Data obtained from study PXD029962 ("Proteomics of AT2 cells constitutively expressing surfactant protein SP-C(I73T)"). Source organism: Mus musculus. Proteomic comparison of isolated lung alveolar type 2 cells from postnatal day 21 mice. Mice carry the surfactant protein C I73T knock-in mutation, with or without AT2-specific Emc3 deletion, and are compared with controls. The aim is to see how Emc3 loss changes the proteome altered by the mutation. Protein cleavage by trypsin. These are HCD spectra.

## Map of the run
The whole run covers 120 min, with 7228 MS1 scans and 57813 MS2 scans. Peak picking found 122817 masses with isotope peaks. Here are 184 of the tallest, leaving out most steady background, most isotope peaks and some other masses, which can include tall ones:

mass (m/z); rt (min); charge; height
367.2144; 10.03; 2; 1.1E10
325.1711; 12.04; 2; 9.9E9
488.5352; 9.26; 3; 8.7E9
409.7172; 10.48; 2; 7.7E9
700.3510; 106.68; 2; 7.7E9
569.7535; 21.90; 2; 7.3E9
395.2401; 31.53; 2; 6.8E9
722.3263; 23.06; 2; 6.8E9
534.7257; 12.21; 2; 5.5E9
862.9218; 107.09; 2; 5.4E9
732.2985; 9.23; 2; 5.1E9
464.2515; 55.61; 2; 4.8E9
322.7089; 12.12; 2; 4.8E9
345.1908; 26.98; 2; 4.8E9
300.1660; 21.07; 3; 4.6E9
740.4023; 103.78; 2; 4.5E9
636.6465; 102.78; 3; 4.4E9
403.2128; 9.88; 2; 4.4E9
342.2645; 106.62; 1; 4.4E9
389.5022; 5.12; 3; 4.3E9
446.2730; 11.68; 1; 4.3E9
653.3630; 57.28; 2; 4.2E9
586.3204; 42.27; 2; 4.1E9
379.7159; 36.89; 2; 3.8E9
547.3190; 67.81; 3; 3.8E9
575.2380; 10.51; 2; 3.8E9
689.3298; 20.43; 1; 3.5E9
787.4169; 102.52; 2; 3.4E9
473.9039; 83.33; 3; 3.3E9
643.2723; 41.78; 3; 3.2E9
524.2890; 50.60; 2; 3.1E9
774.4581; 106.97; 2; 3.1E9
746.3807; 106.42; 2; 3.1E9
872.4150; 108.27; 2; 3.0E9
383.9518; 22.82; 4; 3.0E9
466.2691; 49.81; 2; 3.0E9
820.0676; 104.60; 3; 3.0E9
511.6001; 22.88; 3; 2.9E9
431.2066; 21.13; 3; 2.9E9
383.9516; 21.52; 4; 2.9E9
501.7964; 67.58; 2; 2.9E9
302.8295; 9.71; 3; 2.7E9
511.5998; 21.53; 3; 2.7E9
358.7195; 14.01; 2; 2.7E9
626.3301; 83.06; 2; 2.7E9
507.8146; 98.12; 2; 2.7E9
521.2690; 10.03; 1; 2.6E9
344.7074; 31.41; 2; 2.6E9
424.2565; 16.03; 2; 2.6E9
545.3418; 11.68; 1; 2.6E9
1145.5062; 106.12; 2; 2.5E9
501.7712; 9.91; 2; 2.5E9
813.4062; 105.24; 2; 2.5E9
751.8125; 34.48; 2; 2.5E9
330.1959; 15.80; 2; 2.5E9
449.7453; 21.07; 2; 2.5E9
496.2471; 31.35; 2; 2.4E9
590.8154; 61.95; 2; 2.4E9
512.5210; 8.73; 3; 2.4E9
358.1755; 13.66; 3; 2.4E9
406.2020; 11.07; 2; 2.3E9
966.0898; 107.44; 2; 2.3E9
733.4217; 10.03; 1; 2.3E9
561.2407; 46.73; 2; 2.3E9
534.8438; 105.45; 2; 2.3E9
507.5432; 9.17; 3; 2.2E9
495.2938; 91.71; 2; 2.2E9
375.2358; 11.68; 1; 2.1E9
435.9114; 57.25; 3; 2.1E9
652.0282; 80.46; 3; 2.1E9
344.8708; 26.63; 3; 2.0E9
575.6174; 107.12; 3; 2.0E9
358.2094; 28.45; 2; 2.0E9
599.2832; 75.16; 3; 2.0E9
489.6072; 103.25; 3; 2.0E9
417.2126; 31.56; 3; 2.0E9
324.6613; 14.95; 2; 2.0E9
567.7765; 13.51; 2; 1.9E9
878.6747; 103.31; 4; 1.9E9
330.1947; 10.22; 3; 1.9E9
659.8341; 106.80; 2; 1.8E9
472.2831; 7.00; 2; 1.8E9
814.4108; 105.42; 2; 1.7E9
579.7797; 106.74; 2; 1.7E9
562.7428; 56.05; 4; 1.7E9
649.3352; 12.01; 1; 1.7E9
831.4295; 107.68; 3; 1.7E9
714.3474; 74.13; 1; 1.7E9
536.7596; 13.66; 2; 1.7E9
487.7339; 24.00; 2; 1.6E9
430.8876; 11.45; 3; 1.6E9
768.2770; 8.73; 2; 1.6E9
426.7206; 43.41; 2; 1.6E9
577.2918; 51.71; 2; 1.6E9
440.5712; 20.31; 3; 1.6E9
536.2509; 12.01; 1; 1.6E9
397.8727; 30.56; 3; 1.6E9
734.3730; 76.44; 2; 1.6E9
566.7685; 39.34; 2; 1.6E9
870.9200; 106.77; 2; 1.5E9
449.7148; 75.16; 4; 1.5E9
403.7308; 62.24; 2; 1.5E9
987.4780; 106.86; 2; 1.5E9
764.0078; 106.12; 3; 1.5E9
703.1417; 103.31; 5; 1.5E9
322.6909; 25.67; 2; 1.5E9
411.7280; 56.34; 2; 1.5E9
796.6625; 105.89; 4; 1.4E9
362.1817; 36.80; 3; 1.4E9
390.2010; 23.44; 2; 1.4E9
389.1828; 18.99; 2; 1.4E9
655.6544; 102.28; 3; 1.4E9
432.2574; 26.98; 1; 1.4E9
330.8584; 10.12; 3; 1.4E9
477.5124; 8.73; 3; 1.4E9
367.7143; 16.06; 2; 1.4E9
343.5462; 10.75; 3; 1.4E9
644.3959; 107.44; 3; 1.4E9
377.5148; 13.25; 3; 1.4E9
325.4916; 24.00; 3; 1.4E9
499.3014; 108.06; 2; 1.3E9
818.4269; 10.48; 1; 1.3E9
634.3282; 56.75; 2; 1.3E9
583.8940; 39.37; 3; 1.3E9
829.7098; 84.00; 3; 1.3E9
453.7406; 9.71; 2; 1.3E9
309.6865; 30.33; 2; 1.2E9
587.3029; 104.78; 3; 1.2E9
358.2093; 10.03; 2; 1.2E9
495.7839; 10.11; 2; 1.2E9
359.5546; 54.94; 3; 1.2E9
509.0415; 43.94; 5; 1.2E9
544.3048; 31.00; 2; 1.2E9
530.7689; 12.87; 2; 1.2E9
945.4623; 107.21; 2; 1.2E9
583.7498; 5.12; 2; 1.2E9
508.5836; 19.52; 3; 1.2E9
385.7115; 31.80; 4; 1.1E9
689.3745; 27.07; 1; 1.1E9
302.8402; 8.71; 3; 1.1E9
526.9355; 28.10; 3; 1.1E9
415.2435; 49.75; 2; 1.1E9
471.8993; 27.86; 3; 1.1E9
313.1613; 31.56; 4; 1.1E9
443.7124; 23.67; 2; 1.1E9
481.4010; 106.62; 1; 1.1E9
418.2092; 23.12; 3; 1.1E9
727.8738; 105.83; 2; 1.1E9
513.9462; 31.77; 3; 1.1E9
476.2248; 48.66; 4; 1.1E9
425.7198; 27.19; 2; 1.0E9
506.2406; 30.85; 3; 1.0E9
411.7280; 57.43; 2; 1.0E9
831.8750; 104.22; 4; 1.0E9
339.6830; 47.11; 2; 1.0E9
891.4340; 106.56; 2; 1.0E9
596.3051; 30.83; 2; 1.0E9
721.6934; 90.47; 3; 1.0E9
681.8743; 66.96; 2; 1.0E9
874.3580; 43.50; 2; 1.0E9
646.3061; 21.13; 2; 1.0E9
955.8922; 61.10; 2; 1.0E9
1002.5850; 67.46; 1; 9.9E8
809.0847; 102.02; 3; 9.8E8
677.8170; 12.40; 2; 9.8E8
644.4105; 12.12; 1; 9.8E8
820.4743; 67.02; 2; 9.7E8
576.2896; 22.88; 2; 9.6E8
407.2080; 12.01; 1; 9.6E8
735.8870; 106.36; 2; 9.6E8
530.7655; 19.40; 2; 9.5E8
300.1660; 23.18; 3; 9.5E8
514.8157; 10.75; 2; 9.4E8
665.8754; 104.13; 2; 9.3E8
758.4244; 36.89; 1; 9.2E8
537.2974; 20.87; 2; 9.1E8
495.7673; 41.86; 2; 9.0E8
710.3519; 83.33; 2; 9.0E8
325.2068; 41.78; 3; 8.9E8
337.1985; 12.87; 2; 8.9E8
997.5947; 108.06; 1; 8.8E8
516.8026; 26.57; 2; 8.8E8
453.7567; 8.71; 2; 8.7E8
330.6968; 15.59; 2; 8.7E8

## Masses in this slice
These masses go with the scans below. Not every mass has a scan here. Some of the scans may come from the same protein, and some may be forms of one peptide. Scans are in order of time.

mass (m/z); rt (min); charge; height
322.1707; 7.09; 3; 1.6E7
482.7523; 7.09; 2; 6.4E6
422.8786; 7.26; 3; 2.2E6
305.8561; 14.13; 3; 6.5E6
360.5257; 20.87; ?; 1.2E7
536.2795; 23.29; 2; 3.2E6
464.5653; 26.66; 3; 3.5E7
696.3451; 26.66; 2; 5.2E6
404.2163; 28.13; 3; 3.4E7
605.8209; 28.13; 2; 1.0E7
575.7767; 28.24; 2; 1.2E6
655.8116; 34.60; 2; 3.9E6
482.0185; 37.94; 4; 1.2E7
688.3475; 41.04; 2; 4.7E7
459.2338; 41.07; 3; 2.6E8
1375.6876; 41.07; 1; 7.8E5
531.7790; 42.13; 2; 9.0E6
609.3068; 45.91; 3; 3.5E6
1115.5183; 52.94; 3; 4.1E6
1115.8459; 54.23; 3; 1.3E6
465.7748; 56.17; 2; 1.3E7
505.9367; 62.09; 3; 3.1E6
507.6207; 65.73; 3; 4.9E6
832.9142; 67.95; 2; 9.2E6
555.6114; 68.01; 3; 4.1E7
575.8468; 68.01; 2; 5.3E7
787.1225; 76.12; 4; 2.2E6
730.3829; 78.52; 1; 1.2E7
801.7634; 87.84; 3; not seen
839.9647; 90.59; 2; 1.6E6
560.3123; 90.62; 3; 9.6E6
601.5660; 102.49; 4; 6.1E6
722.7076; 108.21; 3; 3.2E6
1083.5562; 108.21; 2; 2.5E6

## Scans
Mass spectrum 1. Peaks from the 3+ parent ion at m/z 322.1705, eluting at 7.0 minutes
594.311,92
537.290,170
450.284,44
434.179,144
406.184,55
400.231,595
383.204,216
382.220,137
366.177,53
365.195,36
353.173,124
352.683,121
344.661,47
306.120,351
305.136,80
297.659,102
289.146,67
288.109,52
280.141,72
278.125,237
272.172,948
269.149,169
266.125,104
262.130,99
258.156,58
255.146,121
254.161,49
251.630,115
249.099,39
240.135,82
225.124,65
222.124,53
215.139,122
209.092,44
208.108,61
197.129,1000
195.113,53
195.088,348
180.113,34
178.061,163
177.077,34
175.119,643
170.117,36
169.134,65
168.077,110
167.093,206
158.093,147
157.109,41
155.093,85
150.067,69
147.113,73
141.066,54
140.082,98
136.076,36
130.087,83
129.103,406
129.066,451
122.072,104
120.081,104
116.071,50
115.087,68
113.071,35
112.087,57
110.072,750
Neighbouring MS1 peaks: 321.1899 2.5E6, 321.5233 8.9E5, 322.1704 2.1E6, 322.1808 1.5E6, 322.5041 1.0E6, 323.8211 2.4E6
Fragment assignments:
- 175.119: y1
- 272.172: y2
- 400.231: y3
- 537.290: y4
- 269.149: y4++
- 594.311: y5
- 297.659: y5++
- 157.109: y1-H2O
- 158.093: y1-NH3
- 254.161: y2-H2O
- 255.146: y2-NH3
- 382.220: y3-H2O
- 383.204: y3-NH3
- 289.146: y5-NH3++
- 353.173: y6-NH3++
- 225.124: b2-H2O
- 215.139: a2
- 167.093: internal GH-CO
- 195.088: internal GH
- 266.125: internal HQ
- 110.072: H immonium
- 112.087: R-NH3 immonium
Rank 1: EIQGHQPR, 99%

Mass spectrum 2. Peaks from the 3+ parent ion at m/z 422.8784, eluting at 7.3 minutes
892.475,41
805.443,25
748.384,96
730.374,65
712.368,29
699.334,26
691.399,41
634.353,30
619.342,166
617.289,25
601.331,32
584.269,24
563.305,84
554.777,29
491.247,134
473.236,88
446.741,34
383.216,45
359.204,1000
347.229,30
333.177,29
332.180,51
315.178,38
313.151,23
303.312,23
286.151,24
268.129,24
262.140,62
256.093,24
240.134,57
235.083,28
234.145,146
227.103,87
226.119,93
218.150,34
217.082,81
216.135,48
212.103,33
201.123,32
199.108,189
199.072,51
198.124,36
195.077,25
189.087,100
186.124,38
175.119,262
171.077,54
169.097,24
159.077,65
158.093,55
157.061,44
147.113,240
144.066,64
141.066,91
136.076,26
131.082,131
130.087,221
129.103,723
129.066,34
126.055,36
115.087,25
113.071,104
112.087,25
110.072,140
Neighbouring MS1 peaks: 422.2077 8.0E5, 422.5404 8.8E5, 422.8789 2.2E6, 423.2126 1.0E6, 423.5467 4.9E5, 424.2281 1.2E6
Fragment assignments:
- 147.113: y1
- 234.145: y2
- 347.229: y3
- 563.305: y5
- 691.399: y6
- 805.443: y7
- 892.475: y8
- 446.741: y8++
- 554.777: y10++
- 159.077: b2
- 129.103: y1-H2O
- 130.087: y1-NH3
- 216.135: y2-H2O
- 141.066: b2-H2O
- 256.093: b3-H2O
- 131.082: a2
Rank 1: GTDTSNKSEISK, 99%

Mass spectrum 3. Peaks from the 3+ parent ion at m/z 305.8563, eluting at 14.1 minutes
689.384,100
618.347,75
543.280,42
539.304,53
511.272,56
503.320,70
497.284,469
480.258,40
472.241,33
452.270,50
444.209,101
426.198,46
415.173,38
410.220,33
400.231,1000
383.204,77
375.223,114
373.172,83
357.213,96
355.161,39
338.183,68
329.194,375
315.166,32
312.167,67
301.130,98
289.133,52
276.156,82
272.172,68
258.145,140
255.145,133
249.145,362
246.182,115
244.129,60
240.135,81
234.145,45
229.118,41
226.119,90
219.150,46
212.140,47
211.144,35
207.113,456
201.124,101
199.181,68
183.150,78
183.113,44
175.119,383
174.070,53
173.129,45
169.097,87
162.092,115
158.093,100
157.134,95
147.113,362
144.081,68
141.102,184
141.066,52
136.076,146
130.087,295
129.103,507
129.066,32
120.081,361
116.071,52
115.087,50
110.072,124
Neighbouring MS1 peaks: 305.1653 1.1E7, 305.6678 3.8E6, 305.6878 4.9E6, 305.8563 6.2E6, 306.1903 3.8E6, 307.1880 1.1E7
Fragment assignments:
- 147.113: y1
- 246.182: y2
- 375.223: y3
- 503.320: y4
- 618.347: y5
- 689.384: y6
- 129.103: y1-H2O
- 130.087: y1-NH3
- 357.213: y3-H2O
- 199.181: a2
Rank 1: ILADKEVK, 99%

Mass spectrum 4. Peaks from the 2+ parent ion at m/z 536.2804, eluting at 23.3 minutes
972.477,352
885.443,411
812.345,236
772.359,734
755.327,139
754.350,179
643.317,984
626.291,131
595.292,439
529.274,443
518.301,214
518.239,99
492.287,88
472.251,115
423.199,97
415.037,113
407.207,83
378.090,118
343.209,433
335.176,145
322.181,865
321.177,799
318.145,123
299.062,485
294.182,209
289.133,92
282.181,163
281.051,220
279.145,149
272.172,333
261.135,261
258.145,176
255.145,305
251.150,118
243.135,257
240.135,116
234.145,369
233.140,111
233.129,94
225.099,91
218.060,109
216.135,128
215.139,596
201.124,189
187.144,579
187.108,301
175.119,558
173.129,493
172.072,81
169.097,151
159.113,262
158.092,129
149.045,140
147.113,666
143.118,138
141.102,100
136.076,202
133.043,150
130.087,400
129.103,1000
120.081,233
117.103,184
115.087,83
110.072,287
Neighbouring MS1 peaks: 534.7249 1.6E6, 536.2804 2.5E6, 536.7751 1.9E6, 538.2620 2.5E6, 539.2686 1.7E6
Fragment assignments:
- 175.119: y1
- 272.172: y2
- 343.209: y3
- 472.251: y4
- 529.274: y5
- 643.317: y6
- 772.359: y7
- 885.443: y8
- 972.477: y9
- 187.108: b2
- 158.092: y1-NH3
- 255.145: y2-NH3
- 626.291: y6-NH3
- 754.350: y7-H2O
- 755.327: y7-NH3
- 169.097: b2-H2O
- 282.181: b3-H2O
- 159.113: a2
Rank 1: VSLENGEAPR, 90%

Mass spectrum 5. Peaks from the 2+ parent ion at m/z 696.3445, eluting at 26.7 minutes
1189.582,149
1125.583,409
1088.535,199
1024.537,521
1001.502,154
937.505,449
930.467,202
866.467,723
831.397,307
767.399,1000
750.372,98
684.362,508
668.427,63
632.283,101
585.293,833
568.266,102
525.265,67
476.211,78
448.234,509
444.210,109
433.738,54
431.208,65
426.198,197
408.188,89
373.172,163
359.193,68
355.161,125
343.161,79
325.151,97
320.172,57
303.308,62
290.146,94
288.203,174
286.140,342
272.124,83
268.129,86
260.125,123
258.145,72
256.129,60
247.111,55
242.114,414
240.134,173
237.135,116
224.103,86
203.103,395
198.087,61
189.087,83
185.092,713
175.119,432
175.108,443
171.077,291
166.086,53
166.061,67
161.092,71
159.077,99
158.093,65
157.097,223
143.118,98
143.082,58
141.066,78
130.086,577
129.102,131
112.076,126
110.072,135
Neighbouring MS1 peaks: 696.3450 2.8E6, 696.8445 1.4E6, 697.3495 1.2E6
Fragment assignments:
- 175.119: y1
- 288.203: y2
- 448.234: y3
- 585.293: y4
- 684.362: y5
- 831.397: y6
- 930.467: y7
- 1001.502: y8
- 1088.535: y9
- 1189.582: y10
- 203.103: b2
- 158.093: y1-NH3
- 431.208: y3-NH3
- 568.266: y4-NH3
- 767.399: y6-CH4SO
- 866.467: y7-CH4SO
- 937.505: y8-CH4SO
- 1024.537: y9-CH4SO
- 1125.583: y10-CH4SO
- 185.092: b2-H2O
- 286.140: b3-H2O
- 373.172: b4-H2O
- 444.210: b5-H2O
- 175.108: a2
- 141.066: internal SA-H2O
- 159.077: internal SA
- 161.092: internal TS-CO
- 171.077: internal TS-H2O
- 189.087: internal TS
- 237.135: internal VH
- 240.134: internal SAV-H2O
- 242.114: internal TSA-H2O
- 247.111: internal VM[+15.9949]
- 258.145: internal SAV
- 260.125: internal TSA
- 359.193: internal TSAV
- 110.072: H immonium
Rank 1: TTTSAVM[+15.9949]VHC[+57.0215]LR, 99%

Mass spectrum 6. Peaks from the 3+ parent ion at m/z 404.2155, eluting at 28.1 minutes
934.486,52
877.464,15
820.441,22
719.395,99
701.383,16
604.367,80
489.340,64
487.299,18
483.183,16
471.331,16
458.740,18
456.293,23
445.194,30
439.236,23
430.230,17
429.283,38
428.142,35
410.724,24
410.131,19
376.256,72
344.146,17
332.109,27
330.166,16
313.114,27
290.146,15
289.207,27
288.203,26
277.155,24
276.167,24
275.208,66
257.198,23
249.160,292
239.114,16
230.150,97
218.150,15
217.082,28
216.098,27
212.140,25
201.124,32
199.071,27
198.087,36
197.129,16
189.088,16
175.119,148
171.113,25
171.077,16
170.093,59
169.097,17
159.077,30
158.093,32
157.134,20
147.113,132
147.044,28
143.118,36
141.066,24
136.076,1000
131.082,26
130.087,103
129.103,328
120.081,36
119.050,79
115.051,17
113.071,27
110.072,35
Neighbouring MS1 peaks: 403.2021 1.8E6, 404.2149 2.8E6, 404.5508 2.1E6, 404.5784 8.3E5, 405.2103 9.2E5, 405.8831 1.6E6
Fragment assignments:
- 147.113: y1
- 275.208: y2
- 376.256: y3
- 489.340: y4
- 604.367: y5
- 719.395: y6
- 820.441: y7
- 410.724: y7++
- 877.464: y8
- 439.236: y8++
- 934.486: y9
- 277.155: b2
- 129.103: y1-H2O
- 130.087: y1-NH3
- 257.198: y2-H2O
- 471.331: y4-H2O
- 701.383: y6-H2O
- 430.230: y8-H2O++
- 458.740: y9-H2O++
- 249.160: a2
- 115.051: internal GG
- 131.082: internal GT-CO
- 141.066: internal GT-H2O
- 143.118: internal LG-CO
- 159.077: internal GT
- 171.113: internal LG
- 189.088: internal TD-CO
- 198.087: internal GGT-H2O
- 199.071: internal TD-H2O
- 212.140: internal TK-H2O
- 216.098: internal GGT
- 217.082: internal TD
- 230.150: internal TK
- 330.166: internal DLT
- 332.109: internal TDD
- 344.146: internal DDL
- 445.194: internal TDDL
- 136.076: Y immonium
Rank 1: YLGGTDDLTKK, 99%

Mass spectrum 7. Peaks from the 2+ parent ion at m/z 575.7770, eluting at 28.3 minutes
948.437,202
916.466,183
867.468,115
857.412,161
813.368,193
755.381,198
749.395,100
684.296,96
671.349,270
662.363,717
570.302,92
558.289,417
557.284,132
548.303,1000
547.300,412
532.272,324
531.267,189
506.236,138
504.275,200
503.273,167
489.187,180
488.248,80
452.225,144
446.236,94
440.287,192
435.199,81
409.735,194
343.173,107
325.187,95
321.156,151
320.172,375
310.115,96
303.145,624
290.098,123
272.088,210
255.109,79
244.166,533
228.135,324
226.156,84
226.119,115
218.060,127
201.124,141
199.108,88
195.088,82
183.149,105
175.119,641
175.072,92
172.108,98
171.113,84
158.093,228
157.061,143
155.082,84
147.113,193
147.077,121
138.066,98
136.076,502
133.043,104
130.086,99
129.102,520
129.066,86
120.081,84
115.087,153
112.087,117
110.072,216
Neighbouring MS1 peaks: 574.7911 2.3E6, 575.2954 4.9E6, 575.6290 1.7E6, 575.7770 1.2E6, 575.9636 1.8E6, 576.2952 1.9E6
Fragment assignments:
- 175.119: y1
- 452.225: y3
- 662.363: y5
- 409.735: y6++
- 218.060: b2
- 489.187: b4
- 813.368: b7
- 158.093: y1-NH3
- 320.172: y2-H2O
- 321.156: y2-NH3
- 435.199: y3-NH3
- 547.300: y4-H2O
- 916.466: y7-NH3
- 325.187: internal PIN
- 488.248: internal PINY
- 112.087: R-NH3 immonium
- 133.043: C(cam) immonium
- 136.076: Y immonium
Rank 1: GC[+57.0215]DRPINYR, 99%

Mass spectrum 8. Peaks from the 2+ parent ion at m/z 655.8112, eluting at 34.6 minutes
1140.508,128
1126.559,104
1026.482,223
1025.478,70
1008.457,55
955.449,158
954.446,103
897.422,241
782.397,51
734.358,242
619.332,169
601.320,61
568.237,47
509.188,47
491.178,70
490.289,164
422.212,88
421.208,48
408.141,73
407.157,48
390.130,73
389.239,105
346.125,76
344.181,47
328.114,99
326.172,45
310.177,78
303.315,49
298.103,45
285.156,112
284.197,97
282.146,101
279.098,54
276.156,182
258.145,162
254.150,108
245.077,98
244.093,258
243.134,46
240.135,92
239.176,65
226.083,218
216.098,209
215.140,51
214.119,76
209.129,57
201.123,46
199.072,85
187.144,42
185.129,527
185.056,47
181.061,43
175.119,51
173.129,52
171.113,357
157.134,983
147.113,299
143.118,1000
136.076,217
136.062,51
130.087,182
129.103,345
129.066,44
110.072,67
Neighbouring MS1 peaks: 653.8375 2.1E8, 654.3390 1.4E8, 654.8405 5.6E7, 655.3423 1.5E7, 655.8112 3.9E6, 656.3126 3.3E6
Fragment assignments:
- 147.113: y1
- 276.156: y2
- 389.239: y3
- 490.289: y4
- 619.332: y5
- 734.358: y6
- 897.422: y7
- 1140.508: y9
- 171.113: b2
- 285.156: b3
- 129.103: y1-H2O
- 130.087: y1-NH3
- 258.145: y2-H2O
- 601.320: y5-H2O
- 1008.457: y8-H2O
- 143.118: a2
- 187.144: internal TL-CO
- 214.119: internal VN
- 215.140: internal TL
- 216.098: internal NE-CO
- 226.083: internal NE-H2O
- 243.134: internal LE
- 244.093: internal NE
- 245.077: internal DE
- 279.098: internal YD
- 326.172: internal ETL-H2O
- 328.114: internal DET-H2O
- 344.181: internal ETL
- 346.125: internal DET
- 390.130: internal EYD-H2O
- 407.157: internal NEY
- 408.141: internal EYD
- 509.188: internal YDET
- 136.076: Y immonium
Rank 1: AVNEYDETLEK, 99%

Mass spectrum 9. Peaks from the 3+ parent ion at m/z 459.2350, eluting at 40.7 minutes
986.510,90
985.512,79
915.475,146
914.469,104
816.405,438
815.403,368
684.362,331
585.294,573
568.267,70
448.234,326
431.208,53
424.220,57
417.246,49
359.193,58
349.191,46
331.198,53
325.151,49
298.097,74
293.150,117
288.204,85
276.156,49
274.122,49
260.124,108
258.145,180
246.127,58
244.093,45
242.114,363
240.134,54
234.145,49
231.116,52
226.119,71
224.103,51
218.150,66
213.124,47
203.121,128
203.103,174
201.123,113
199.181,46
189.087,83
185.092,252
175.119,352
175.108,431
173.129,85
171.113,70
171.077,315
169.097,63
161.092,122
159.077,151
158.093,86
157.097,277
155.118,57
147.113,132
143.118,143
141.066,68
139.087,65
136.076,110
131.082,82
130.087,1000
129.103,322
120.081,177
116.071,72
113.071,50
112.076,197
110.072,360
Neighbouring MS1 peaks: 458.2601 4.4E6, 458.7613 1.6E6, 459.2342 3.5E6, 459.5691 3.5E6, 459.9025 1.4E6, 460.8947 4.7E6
Compared with scan 5, the neutral mass is about 15.99 Da lighter. Recurring here: that scan's b2, y1, y2, y3, y4 and y5. Shifted by that mass: scan 5's y6 to 815.403, y7 to 914.469, y8 to 985.512.
Fragment assignments:
- 175.119: y1
- 288.204: y2
- 448.234: y3
- 585.294: y4
- 293.150: y4++
- 684.362: y5
- 815.403: y6
- 914.469: y7
- 985.512: y8
- 203.103: b2
- 158.093: y1-NH3
- 431.208: y3-NH3
- 568.267: y4-NH3
- 185.092: b2-H2O
- 175.108: a2
- 276.156: a3
- 240.134: internal SAV-H2O
- 242.114: internal TSA-H2O
- 258.145: internal SAV
- 260.124: internal TSA
- 359.193: internal TSAV
- 110.072: H immonium
- 986.510: y8 isotope
Rank 1: TTTSAVMVHC[+57.0215]LR, 99%

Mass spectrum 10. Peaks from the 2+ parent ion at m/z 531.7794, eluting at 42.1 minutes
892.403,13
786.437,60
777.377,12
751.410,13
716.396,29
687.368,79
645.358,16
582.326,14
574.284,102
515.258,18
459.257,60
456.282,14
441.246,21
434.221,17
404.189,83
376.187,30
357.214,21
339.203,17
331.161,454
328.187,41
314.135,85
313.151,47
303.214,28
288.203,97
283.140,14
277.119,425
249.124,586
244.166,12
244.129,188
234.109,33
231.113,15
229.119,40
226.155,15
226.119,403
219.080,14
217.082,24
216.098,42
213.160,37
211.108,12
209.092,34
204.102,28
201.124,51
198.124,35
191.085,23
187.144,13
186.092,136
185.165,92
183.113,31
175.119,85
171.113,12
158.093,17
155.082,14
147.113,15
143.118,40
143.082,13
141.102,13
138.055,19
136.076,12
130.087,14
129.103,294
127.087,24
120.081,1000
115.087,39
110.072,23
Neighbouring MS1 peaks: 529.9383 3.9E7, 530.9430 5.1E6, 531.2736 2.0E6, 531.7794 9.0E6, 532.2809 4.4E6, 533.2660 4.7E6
Fragment assignments:
- 234.109: y2
- 331.161: y3
- 459.257: y4
- 574.284: y5
- 687.368: y6
- 786.437: y7
- 277.119: b2
- 376.187: b3
- 216.098: y2-H2O
- 217.082: y2-NH3
- 313.151: y3-H2O
- 314.135: y3-NH3
- 441.246: y4-H2O
- 249.124: a2
- 185.165: internal VI-CO
- 198.124: internal PQ-CO
- 201.124: internal EV-CO
- 211.108: internal EV-H2O
- 213.160: internal VI
- 226.119: internal PQ
- 226.155: internal KP
- 229.119: internal EV
- 244.129: internal DK
- 328.187: internal VID
- 357.214: internal IDK
- 456.282: internal VIDK
- 120.081: F immonium
Rank 1: FEVIDKPQS, 99%

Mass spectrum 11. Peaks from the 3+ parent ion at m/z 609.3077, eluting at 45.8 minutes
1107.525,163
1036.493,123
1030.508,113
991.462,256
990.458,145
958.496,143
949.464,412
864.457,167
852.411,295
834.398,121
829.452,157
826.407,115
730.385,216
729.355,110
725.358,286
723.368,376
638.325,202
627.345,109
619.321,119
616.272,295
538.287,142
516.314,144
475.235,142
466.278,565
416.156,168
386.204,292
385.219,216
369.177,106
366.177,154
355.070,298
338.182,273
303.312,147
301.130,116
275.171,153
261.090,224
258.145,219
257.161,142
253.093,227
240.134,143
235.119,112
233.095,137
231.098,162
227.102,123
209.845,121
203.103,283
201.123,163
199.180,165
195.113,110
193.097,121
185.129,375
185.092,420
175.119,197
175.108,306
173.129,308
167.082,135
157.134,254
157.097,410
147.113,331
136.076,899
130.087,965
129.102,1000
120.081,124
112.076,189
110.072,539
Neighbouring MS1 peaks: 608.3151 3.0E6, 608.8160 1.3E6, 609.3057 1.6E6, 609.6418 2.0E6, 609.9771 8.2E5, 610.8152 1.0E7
Fragment assignments:
- 147.113: y1
- 275.171: y2
- 516.314: y4
- 864.457: y7
- 203.103: b2
- 129.102: y1-H2O
- 130.087: y1-NH3
- 257.161: y2-H2O
- 258.145: y2-NH3
- 385.219: y3-H2O
- 386.204: y3-NH3
- 627.345: y5-NH3
- 185.092: b2-H2O
- 175.108: a2
- 136.076: Y immonium
Rank 1: TTEMLKEEGYQIQQK, 90%
Likely co-fragmented peptide: SLYHDITGDTSGDYRK/3 at m/z 609.95, with b2 201.123, y3 466.278, b5 616.272, y5 638.325, y6 725.358, b6 729.355, y7 826.407

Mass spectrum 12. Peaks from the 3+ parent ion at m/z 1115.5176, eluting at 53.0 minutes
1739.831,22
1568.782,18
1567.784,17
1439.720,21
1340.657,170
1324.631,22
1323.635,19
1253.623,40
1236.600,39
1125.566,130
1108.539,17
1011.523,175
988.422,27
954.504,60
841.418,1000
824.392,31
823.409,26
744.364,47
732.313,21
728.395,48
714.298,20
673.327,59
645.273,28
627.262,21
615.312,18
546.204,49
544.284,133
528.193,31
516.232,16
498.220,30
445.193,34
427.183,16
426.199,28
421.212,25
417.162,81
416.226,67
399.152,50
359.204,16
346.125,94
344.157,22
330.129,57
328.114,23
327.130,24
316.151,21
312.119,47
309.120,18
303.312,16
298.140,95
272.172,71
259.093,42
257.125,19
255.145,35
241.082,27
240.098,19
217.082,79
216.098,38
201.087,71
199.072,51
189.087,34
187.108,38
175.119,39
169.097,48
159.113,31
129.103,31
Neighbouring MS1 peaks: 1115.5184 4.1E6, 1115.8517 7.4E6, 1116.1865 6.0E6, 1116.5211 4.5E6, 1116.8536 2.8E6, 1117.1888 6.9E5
Fragment assignments:
- 175.119: y1
- 272.172: y2
- 359.204: y3
- 416.226: y4
- 544.284: y5
- 673.327: y6
- 744.364: y7
- 841.418: y8
- 421.212: y8++
- 954.504: y9
- 1011.523: y10
- 1125.566: y11
- 1253.623: y12
- 1340.657: y13
- 1439.720: y14
- 1567.784: y15
- 1739.831: y17
- 187.108: b2
- 316.151: b3
- 445.193: b4
- 516.232: b5
- 645.273: b6
- 988.422: b9
- 255.145: y2-NH3
- 823.409: y8-H2O
- 824.392: y8-NH3
- 1108.539: y11-NH3
- 1236.600: y12-NH3
- 1323.635: y13-NH3
- 169.097: b2-H2O
- 298.140: b3-H2O
- 427.183: b4-H2O
- 498.220: b5-H2O
- 627.262: b6-H2O
- 714.298: b7-H2O
- 159.113: a2
- 189.087: internal TS
- 199.072: internal SE-H2O
- 201.087: internal EA
- 216.098: internal SQ
- 217.082: internal SE
- 241.082: internal EE-H2O
- 257.125: internal QQ
- 259.093: internal EE
- 312.119: internal EEA-H2O
- 328.114: internal SEE-H2O
- 330.129: internal EEA
- 344.157: internal SQQ
- 346.125: internal SEE
- 417.162: internal SEEA
- 426.199: internal PAEQ
- 1324.631: y13-NH3 isotope
- 1568.782: y15 isotope
Rank 1: VSEEAESQQWDTSKGDQVSQNGLPAEQGSPR, 99%

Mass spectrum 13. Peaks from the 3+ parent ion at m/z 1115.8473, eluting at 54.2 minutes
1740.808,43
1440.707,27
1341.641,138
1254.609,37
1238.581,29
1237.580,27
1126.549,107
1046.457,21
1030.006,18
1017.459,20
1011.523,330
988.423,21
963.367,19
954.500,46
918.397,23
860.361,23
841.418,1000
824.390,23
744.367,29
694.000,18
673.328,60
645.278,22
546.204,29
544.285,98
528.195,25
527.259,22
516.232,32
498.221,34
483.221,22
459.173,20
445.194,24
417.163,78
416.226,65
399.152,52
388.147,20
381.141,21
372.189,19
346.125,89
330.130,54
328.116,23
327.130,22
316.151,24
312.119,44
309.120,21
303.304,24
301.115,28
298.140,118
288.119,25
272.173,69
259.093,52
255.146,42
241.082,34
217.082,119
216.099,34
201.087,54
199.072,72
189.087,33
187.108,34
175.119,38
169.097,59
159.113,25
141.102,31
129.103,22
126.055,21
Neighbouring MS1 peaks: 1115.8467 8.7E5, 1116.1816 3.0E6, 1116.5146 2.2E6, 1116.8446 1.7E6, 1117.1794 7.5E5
Relative to scan 12, the neutral mass is about 0.99 Da heavier. Recurring here: scan 12's y2, y4, y5, y6, y7, y8, y9 and y10. Moved by the same mass: scan 12's y11 to 1126.549, y12 to 1254.609, y13 to 1341.641, y14 to 1440.707, y17 to 1740.808.
Fragment assignments:
- 175.119: y1
- 272.173: y2
- 416.226: y4
- 544.285: y5
- 673.328: y6
- 744.367: y7
- 841.418: y8
- 954.500: y9
- 1011.523: y10
- 1126.549: y11
- 1254.609: y12
- 1341.641: y13
- 1440.707: y14
- 1740.808: y17
- 187.108: b2
- 316.151: b3
- 445.194: b4
- 516.232: b5
- 645.278: b6
- 860.361: b8
- 988.423: b9
- 1046.457: b19++
- 255.146: y2-NH3
- 527.259: y5-NH3
- 824.390: y8-NH3
- 1237.580: y12-NH3
- 169.097: b2-H2O
- 298.140: b3-H2O
- 498.221: b5-H2O
- 159.113: a2
- 189.087: internal TS
- 199.072: internal SE-H2O
- 201.087: internal EA
- 216.099: internal SQ
- 217.082: internal SE
- 241.082: internal EE-H2O
- 259.093: internal EE
- 288.119: internal AES
- 301.115: internal GDQ
- 312.119: internal EEA-H2O
- 328.116: internal SEE-H2O
- 330.130: internal EEA
- 346.125: internal SEE
- 388.147: internal SQN[+0.9840]G
- 417.163: internal SEEA
- 459.173: internal EEAE
- 483.221: internal PAEQG
- 1238.581: y12-NH3 isotope
Rank 1: VSEEAESQQWDTSKGDQVSQN[+0.9840]GLPAEQGSPR, 99%

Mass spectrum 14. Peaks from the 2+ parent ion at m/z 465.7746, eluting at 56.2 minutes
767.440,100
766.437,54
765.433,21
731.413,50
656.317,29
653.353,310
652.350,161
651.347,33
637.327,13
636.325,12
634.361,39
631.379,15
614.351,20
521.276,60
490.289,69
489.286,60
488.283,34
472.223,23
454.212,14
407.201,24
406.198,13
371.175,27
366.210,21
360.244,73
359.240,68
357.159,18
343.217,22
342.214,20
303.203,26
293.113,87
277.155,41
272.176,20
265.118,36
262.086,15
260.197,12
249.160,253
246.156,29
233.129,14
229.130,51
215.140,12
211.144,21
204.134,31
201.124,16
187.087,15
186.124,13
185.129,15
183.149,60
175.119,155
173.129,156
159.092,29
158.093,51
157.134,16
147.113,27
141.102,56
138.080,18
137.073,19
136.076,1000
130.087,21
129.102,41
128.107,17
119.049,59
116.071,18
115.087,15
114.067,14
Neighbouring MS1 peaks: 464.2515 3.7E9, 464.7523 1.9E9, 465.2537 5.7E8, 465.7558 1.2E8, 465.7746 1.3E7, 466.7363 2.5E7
Fragment assignments:
- 147.113: y1
- 204.134: y2
- 303.203: y3
- 631.379: y6
- 129.102: y1-H2O
- 130.087: y1-NH3
- 186.124: y2-H2O
- 614.351: y6-NH3
- 766.437: b7-H2O
- 272.176: a2
- 159.092: W immonium
Rank 1: LWQTVVGK, 90%

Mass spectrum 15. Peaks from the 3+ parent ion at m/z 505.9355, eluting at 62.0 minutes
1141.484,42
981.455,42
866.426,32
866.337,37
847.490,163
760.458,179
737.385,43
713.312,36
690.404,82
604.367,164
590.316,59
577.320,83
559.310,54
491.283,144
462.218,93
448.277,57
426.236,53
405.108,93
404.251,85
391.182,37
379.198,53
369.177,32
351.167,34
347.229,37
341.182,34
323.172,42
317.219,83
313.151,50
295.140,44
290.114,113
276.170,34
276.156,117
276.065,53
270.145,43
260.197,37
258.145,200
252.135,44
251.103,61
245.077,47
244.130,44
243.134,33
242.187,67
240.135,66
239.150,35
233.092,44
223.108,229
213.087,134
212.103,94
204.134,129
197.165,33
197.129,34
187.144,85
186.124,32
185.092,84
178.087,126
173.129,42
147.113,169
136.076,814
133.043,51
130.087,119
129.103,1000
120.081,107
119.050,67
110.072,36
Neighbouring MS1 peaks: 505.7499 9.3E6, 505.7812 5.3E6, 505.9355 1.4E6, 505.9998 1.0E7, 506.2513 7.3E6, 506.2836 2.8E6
Fragment assignments:
- 147.113: y1
- 260.197: y2
- 347.229: y3
- 448.277: y4
- 577.320: y5
- 690.404: y6
- 244.130: b4++
- 713.312: b6
- 129.103: y1-H2O
- 130.087: y1-NH3
- 242.187: y2-H2O
- 559.310: y5-H2O
- 239.150: b2-H2O
- 240.135: b2-NH3
- 341.182: b3-NH3
Rank 1: QKTED[-18.0106]ELLETSLK, 15%; alternatively QKT[-18.0106]EDELLETSLK, 10%; alternatively QKTEDE[-18.0106]LLETSLK, 10%; alternatively QKTE[-18.0106]DELLETSLK, 5%; alternatively another sequence or form, 60%
The doubt is over which residue is modified.

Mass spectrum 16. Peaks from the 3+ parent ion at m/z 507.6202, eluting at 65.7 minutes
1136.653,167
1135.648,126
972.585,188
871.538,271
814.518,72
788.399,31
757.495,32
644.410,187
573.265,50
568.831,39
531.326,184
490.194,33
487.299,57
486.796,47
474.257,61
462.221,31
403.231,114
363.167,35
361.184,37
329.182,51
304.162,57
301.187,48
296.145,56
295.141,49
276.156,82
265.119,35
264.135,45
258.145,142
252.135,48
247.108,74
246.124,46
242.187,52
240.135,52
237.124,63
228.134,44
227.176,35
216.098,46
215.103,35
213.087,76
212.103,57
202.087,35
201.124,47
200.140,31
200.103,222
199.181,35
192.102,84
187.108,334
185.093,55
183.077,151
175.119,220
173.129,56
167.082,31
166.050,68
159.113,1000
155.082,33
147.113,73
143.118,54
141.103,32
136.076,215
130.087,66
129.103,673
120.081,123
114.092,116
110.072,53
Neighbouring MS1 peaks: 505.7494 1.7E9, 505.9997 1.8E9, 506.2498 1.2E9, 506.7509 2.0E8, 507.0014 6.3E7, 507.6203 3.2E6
Fragment assignments:
- 175.119: y1
- 304.162: y2
- 403.231: y3
- 531.326: y4
- 644.410: y5
- 757.495: y6
- 814.518: y7
- 871.538: y8
- 972.585: y9
- 486.796: y9++
- 1135.648: y10
- 187.108: b2
- 258.145: b3
- 240.135: b3-H2O
- 159.113: a2
- 199.181: internal II-CO
- 200.103: internal AQ
- 216.098: internal TGG
- 227.176: internal II
- 228.134: internal GGI
- 237.124: internal YT-CO
- 242.187: internal IK
- 247.108: internal YT-H2O
- 265.119: internal YT
- 329.182: internal TGGI
- 363.167: internal AQY
- 136.076: Y immonium
- 487.299: y9++ isotope
- 1136.653: y10 isotope
Rank 1: SVAQYTGGIIKVER, 99%

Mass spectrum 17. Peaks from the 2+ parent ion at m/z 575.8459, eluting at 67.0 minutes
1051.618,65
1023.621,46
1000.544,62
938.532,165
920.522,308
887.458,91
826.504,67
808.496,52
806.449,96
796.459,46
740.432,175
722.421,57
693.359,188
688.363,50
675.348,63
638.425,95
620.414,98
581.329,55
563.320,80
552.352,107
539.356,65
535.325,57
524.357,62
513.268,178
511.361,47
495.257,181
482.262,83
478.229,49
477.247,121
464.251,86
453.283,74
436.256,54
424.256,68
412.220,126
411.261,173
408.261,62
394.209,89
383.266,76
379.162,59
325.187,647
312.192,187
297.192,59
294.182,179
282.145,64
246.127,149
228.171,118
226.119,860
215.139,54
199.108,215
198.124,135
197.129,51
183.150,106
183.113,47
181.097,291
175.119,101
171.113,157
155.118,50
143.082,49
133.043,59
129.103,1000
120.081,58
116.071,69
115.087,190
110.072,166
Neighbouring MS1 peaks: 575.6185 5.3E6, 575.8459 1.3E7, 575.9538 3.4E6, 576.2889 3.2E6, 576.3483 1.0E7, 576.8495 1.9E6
Fragment assignments: none made
Rank 1: unidentified

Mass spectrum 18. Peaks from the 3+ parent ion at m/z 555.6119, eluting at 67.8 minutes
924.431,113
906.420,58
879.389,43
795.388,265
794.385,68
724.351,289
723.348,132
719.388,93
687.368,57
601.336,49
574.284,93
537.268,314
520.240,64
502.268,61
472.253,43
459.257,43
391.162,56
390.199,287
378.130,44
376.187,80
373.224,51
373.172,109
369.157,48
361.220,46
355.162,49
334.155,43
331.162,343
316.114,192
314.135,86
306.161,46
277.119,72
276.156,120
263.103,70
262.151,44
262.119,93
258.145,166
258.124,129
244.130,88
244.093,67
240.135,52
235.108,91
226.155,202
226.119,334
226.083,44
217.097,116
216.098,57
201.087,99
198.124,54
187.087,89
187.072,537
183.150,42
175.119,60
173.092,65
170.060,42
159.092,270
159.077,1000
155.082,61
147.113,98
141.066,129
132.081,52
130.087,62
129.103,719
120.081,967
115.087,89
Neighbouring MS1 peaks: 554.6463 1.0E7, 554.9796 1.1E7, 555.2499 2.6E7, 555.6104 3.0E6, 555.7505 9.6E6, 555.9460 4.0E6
Relative to scan 10, the neutral mass is about 602.27 Da heavier. Recurring here: that scan's y3, y4, y5 and y6. Shifted by that mass: scan 10's b2 to 879.389 (b7 here).
Fragment assignments:
- 331.162: y3
- 459.257: y4
- 574.284: y5
- 687.368: y6
- 263.103: b2
- 378.130: b3
- 879.389: b7
- 216.098: y2-H2O
- 314.135: y3-NH3
- 537.268: b9-H2O++
- 235.108: a2
- 373.224: internal PKF
- 376.187: internal FEV
- 502.268: internal PKFE
- 601.336: internal PKFEV
- 120.081: F immonium
Rank 1: FDDPKFEVIDKPQS, 99%

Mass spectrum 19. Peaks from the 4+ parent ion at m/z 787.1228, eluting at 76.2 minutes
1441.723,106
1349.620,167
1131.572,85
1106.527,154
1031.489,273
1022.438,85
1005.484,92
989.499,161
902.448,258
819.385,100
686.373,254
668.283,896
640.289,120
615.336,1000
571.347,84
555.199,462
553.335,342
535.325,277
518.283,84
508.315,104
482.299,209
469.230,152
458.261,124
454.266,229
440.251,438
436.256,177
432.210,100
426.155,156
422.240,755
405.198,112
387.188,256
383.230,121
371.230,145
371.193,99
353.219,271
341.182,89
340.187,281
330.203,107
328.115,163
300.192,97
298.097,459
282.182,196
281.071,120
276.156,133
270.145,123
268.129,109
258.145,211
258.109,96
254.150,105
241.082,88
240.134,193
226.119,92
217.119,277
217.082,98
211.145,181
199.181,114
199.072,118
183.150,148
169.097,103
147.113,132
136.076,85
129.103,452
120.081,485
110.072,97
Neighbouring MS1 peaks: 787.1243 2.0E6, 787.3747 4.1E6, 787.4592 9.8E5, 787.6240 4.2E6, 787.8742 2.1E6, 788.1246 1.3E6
Fragment assignments:
- 147.113: y1
- 276.156: y2
- 405.198: y3
- 518.283: y4
- 615.336: y5
- 686.373: y6
- 902.448: y8
- 1031.489: y9
- 298.097: b2
- 426.155: b3
- 555.199: b4
- 668.283: b5
- 129.103: y1-H2O
- 258.145: y2-H2O
- 387.188: y3-H2O
- 1022.438: b9-H2O
- 640.289: a5
- 270.145: internal TPA
- 282.182: internal PAL
- 340.187: internal ELP
- 371.193: internal QEL
- 383.230: internal TPAL
- 432.210: internal SDKT
- 469.230: internal PLEE
- 110.072: H immonium
- 120.081: F immonium
Rank 1: C[+57.0215]HQELPSTSFSSDKTPALQEDTAPLEEK, 90%

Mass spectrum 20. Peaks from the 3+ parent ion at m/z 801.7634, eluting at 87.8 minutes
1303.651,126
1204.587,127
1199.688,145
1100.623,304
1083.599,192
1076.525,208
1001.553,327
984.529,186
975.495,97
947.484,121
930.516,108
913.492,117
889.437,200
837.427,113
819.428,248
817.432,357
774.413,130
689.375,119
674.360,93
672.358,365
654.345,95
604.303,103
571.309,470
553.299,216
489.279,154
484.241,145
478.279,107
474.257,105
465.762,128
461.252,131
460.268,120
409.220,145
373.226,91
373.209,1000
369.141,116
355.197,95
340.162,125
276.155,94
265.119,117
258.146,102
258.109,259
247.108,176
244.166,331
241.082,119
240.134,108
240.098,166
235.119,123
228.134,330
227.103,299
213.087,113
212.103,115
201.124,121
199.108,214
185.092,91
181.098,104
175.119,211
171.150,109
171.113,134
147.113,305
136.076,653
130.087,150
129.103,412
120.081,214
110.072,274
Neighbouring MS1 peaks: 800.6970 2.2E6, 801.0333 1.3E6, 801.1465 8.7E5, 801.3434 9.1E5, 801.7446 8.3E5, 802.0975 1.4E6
Fragment assignments:
- 147.113: y1
- 276.155: y2
- 373.209: y3
- 474.257: y4
- 571.309: y5
- 672.358: y6
- 819.428: y7
- 947.484: y8
- 1076.525: y9
- 1204.587: y10
- 1303.651: y11
- 228.134: b2
- 478.279: b4
- 689.375: b6
- 817.432: b7
- 409.220: b7++
- 930.516: b8
- 465.762: b8++
- 1001.553: b9
- 1100.623: b10
- 1199.688: b11
- 129.103: y1-H2O
- 130.087: y1-NH3
- 258.146: y2-H2O
- 355.197: y3-H2O
- 553.299: y5-H2O
- 654.345: y6-H2O
- 460.268: b4-H2O
- 461.252: b4-NH3
- 913.492: b8-NH3
- 984.529: b9-NH3
- 1083.599: b10-NH3
- 171.113: internal AV
- 181.098: internal TP-H2O
- 199.108: internal TP
- 212.103: internal PN
- 227.103: internal PE
- 235.119: internal HP
- 240.098: internal QE-H2O
- 258.109: internal QE
- 340.162: internal PNQ
- 110.072: H immonium
- 120.081: F immonium
Rank 1: QVIHPNQIAVVQEQFTPTPEK, 99%

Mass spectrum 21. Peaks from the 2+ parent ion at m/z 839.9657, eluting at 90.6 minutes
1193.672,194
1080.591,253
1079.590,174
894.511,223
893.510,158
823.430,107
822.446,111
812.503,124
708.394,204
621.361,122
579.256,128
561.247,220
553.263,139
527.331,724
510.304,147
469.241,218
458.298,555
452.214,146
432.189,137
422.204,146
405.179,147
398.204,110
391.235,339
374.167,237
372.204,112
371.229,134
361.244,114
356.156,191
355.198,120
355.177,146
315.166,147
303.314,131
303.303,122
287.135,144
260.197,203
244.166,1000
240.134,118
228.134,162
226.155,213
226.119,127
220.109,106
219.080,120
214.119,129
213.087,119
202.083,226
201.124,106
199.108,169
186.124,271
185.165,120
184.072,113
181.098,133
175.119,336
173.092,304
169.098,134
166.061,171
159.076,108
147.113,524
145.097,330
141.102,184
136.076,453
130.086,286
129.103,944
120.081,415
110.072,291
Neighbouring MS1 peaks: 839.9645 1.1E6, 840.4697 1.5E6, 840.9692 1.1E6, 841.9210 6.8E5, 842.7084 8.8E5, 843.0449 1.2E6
Fragment assignments:
- 147.113: y1
- 260.197: y2
- 361.244: y3
- 458.298: y4
- 621.361: y5
- 708.394: y6
- 893.510: y7
- 1079.590: y8
- 173.092: b2
- 287.135: b3
- 374.167: b4
- 129.103: y1-H2O
- 130.086: y1-NH3
- 356.156: b4-H2O
- 469.241: b5-H2O
- 145.097: a2
- 315.166: internal NSL
- 136.076: Y immonium
Rank 1: TANSLLWK[+57.0215]SYPTLK, 90%

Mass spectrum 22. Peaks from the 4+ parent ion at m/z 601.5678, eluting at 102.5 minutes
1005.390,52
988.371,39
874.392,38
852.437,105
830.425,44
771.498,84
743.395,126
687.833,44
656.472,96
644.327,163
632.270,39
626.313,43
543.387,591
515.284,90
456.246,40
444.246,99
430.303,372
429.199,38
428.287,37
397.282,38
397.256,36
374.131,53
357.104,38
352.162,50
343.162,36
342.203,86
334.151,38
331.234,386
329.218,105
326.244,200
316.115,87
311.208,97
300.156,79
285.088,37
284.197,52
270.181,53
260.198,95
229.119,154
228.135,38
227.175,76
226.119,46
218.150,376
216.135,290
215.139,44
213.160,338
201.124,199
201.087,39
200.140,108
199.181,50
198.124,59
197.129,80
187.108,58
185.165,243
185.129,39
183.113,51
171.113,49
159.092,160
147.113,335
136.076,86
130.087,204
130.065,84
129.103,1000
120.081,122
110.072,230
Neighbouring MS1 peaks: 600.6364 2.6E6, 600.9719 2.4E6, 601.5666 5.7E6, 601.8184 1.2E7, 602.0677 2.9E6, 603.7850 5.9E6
Fragment assignments:
- 147.113: y1
- 218.150: y2
- 331.234: y3
- 430.303: y4
- 543.387: y5
- 656.472: y6
- 771.498: y7
- 216.135: b2
- 329.218: b3
- 444.246: b4
- 515.284: b5
- 644.327: b6
- 743.395: b7
- 830.425: b8
- 687.833: b12++
- 874.392: b16++
- 129.103: y1-H2O
- 130.087: y1-NH3
- 200.140: y2-H2O
- 201.124: y2-NH3
- 198.124: b2-H2O
- 311.208: b3-H2O
- 626.313: b6-H2O
- 185.129: internal LA
- 185.165: internal IV-CO
- 187.108: internal VS
- 199.181: internal II-CO
- 201.087: internal AE
- 213.160: internal IV
- 227.175: internal II
- 229.119: internal LD
- 284.197: internal VLA
- 300.156: internal LDA
- 316.115: internal DAE
- 326.244: internal IIV
- 342.203: internal DII
- 343.162: internal NDI
- 374.131: internal DSGN
- 397.282: internal IVLA
- 429.199: internal LDAE
- 456.246: internal NDII
- 159.092: W immonium
Rank 1: SKLDAEVSKWDDSGNDIIVLAK, 99%

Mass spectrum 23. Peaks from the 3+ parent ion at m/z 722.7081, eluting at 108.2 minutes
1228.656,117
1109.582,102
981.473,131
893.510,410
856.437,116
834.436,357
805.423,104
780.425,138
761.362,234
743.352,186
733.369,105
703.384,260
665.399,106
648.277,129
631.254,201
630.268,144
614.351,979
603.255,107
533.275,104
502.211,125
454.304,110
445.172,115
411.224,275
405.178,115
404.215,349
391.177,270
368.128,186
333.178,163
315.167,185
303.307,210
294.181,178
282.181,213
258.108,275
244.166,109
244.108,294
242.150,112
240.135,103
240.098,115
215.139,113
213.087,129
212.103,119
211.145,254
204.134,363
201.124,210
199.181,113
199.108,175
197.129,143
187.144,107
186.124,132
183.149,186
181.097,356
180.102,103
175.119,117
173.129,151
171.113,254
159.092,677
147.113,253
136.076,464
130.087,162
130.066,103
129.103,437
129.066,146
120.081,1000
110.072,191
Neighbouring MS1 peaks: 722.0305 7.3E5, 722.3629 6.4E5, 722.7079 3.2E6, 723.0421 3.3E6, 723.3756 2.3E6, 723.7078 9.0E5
Fragment assignments:
- 147.113: y1
- 204.134: y2
- 333.178: y3
- 404.215: y4
- 614.351: y6
- 834.436: y8
- 981.473: y9
- 258.108: b2
- 405.178: b3
- 648.277: b5
- 761.362: b6
- 129.103: y1-H2O
- 130.087: y1-NH3
- 186.124: y2-H2O
- 315.167: y3-H2O
- 1228.656: y12-CH4SO
- 240.098: b2-H2O
- 445.172: b4-NH3
- 630.268: b5-H2O
- 631.254: b5-NH3
- 743.352: b6-H2O
- 856.437: b7-H2O
- 733.369: a6
- 171.113: internal PT-CO
- 181.097: internal PT-H2O
- 183.149: internal IP-CO
- 187.144: internal TL-CO
- 197.129: internal TL-H2O
- 199.108: internal PT
- 211.145: internal IP
- 215.139: internal TL
- 244.108: internal GW
- 282.181: internal PLA
- 368.128: internal M[+15.9949]GY
- 391.177: internal FGW
- 411.224: internal PLAE
- 120.081: F immonium
- 136.076: Y immonium
- 159.092: W immonium
Rank 1: QEFGWIIPTLM[+15.9949]GYPLAEGK, 99%

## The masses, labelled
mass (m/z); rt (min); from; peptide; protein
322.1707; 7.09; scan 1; EIQGHQPR; Sptbn1
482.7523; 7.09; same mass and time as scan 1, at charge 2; EIQGHQPR; Sptbn1
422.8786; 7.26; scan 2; GTDTSNKSEISK; Spag9
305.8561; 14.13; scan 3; ILADKEVK; Arfgef2 (or a close relative)
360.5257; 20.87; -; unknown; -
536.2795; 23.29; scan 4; VSLENGEAPR; Arfgef2
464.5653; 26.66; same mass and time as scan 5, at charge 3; TTTSAVM[+15.9949]VHC[+57.0215]LR; Ces1d
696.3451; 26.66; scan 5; TTTSAVM[+15.9949]VHC[+57.0215]LR; Ces1d
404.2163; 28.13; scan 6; YLGGTDDLTKK; Ces1d
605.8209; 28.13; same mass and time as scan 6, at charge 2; YLGGTDDLTKK; Ces1d
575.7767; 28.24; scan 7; GC[+57.0215]DRPINYR; Ptgr3
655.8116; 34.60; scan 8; AVNEYDETLEK; Ift70b (or a close relative)
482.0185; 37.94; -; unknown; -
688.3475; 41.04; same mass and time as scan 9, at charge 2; TTTSAVMVHC[+57.0215]LR; Ces1d
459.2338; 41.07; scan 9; TTTSAVMVHC[+57.0215]LR; Ces1d
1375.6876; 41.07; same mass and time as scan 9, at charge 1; TTTSAVMVHC[+57.0215]LR; Ces1d
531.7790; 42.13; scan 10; FEVIDKPQS; Atp5pf
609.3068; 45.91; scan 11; TTEMLKEEGYQIQQK; Dydc2
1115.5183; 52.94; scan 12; VSEEAESQQWDTSKGDQVSQNGLPAEQGSPR; Sptbn1
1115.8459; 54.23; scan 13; VSEEAESQQWDTSKGDQVSQN[+0.9840]GLPAEQGSPR; Sptbn1
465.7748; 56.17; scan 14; LWQTVVGK; Strap
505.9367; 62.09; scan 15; QKTED[-18.0106]ELLETSLK (only a guess); Ces1d, if the peptide is right
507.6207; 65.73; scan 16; SVAQYTGGIIKVER; Pmpca
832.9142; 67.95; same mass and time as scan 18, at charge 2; FDDPKFEVIDKPQS; Atp5pf
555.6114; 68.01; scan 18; FDDPKFEVIDKPQS; Atp5pf
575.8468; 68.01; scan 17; unknown; -
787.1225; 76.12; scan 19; C[+57.0215]HQELPSTSFSSDKTPALQEDTAPLEEK; Dydc2
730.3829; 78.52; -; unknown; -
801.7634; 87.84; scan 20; QVIHPNQIAVVQEQFTPTPEK; Clybl
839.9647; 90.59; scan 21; TANSLLWK[+57.0215]SYPTLK; Ces1d
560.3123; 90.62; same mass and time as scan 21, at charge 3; TANSLLWK[+57.0215]SYPTLK; Ces1d
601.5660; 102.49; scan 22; SKLDAEVSKWDDSGNDIIVLAK; Ctnna1
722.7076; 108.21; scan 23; QEFGWIIPTLM[+15.9949]GYPLAEGK; Ces1d
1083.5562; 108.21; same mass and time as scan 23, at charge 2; QEFGWIIPTLM[+15.9949]GYPLAEGK; Ces1d

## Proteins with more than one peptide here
- Scans 1, 12 and 13: 2 peptides of Spectrin beta chain, non-erythrocytic 1 (Sptbn1, Q62261). These scans cover residues 1533-1540 and 2109-2139 of its 2363 residues.
- Scans 3 and 4: 2 peptides of Brefeldin A-inhibited guanine nucleotide-exchange protein 2 (Arfgef2, A2A5R2). These scans cover residues 18-25 and 263-272 of its 1792 residues. 1 of the peptides could also come from a close relative.
- Scans 5, 6, 9, 21 and 23: 4 peptides of Carboxylesterase 1D (Ces1d, Q8VCT4). These scans cover residues 275-286, 352-370, 375-388 and 401-411 of its 565 residues. Scan 15 may belong here too.
- Scans 10 and 18: 2 peptides of ATP synthase peripheral stalk subunit F6, mitochondrial (Atp5pf, P97450). These scans cover residues 95-108 of its 108 residues.
- Scans 11 and 19: 2 peptides of DPY30 domain containing 2 (Dydc2, Q9D3X8). These scans cover residues 70-84 and 88-115 of its 139 residues.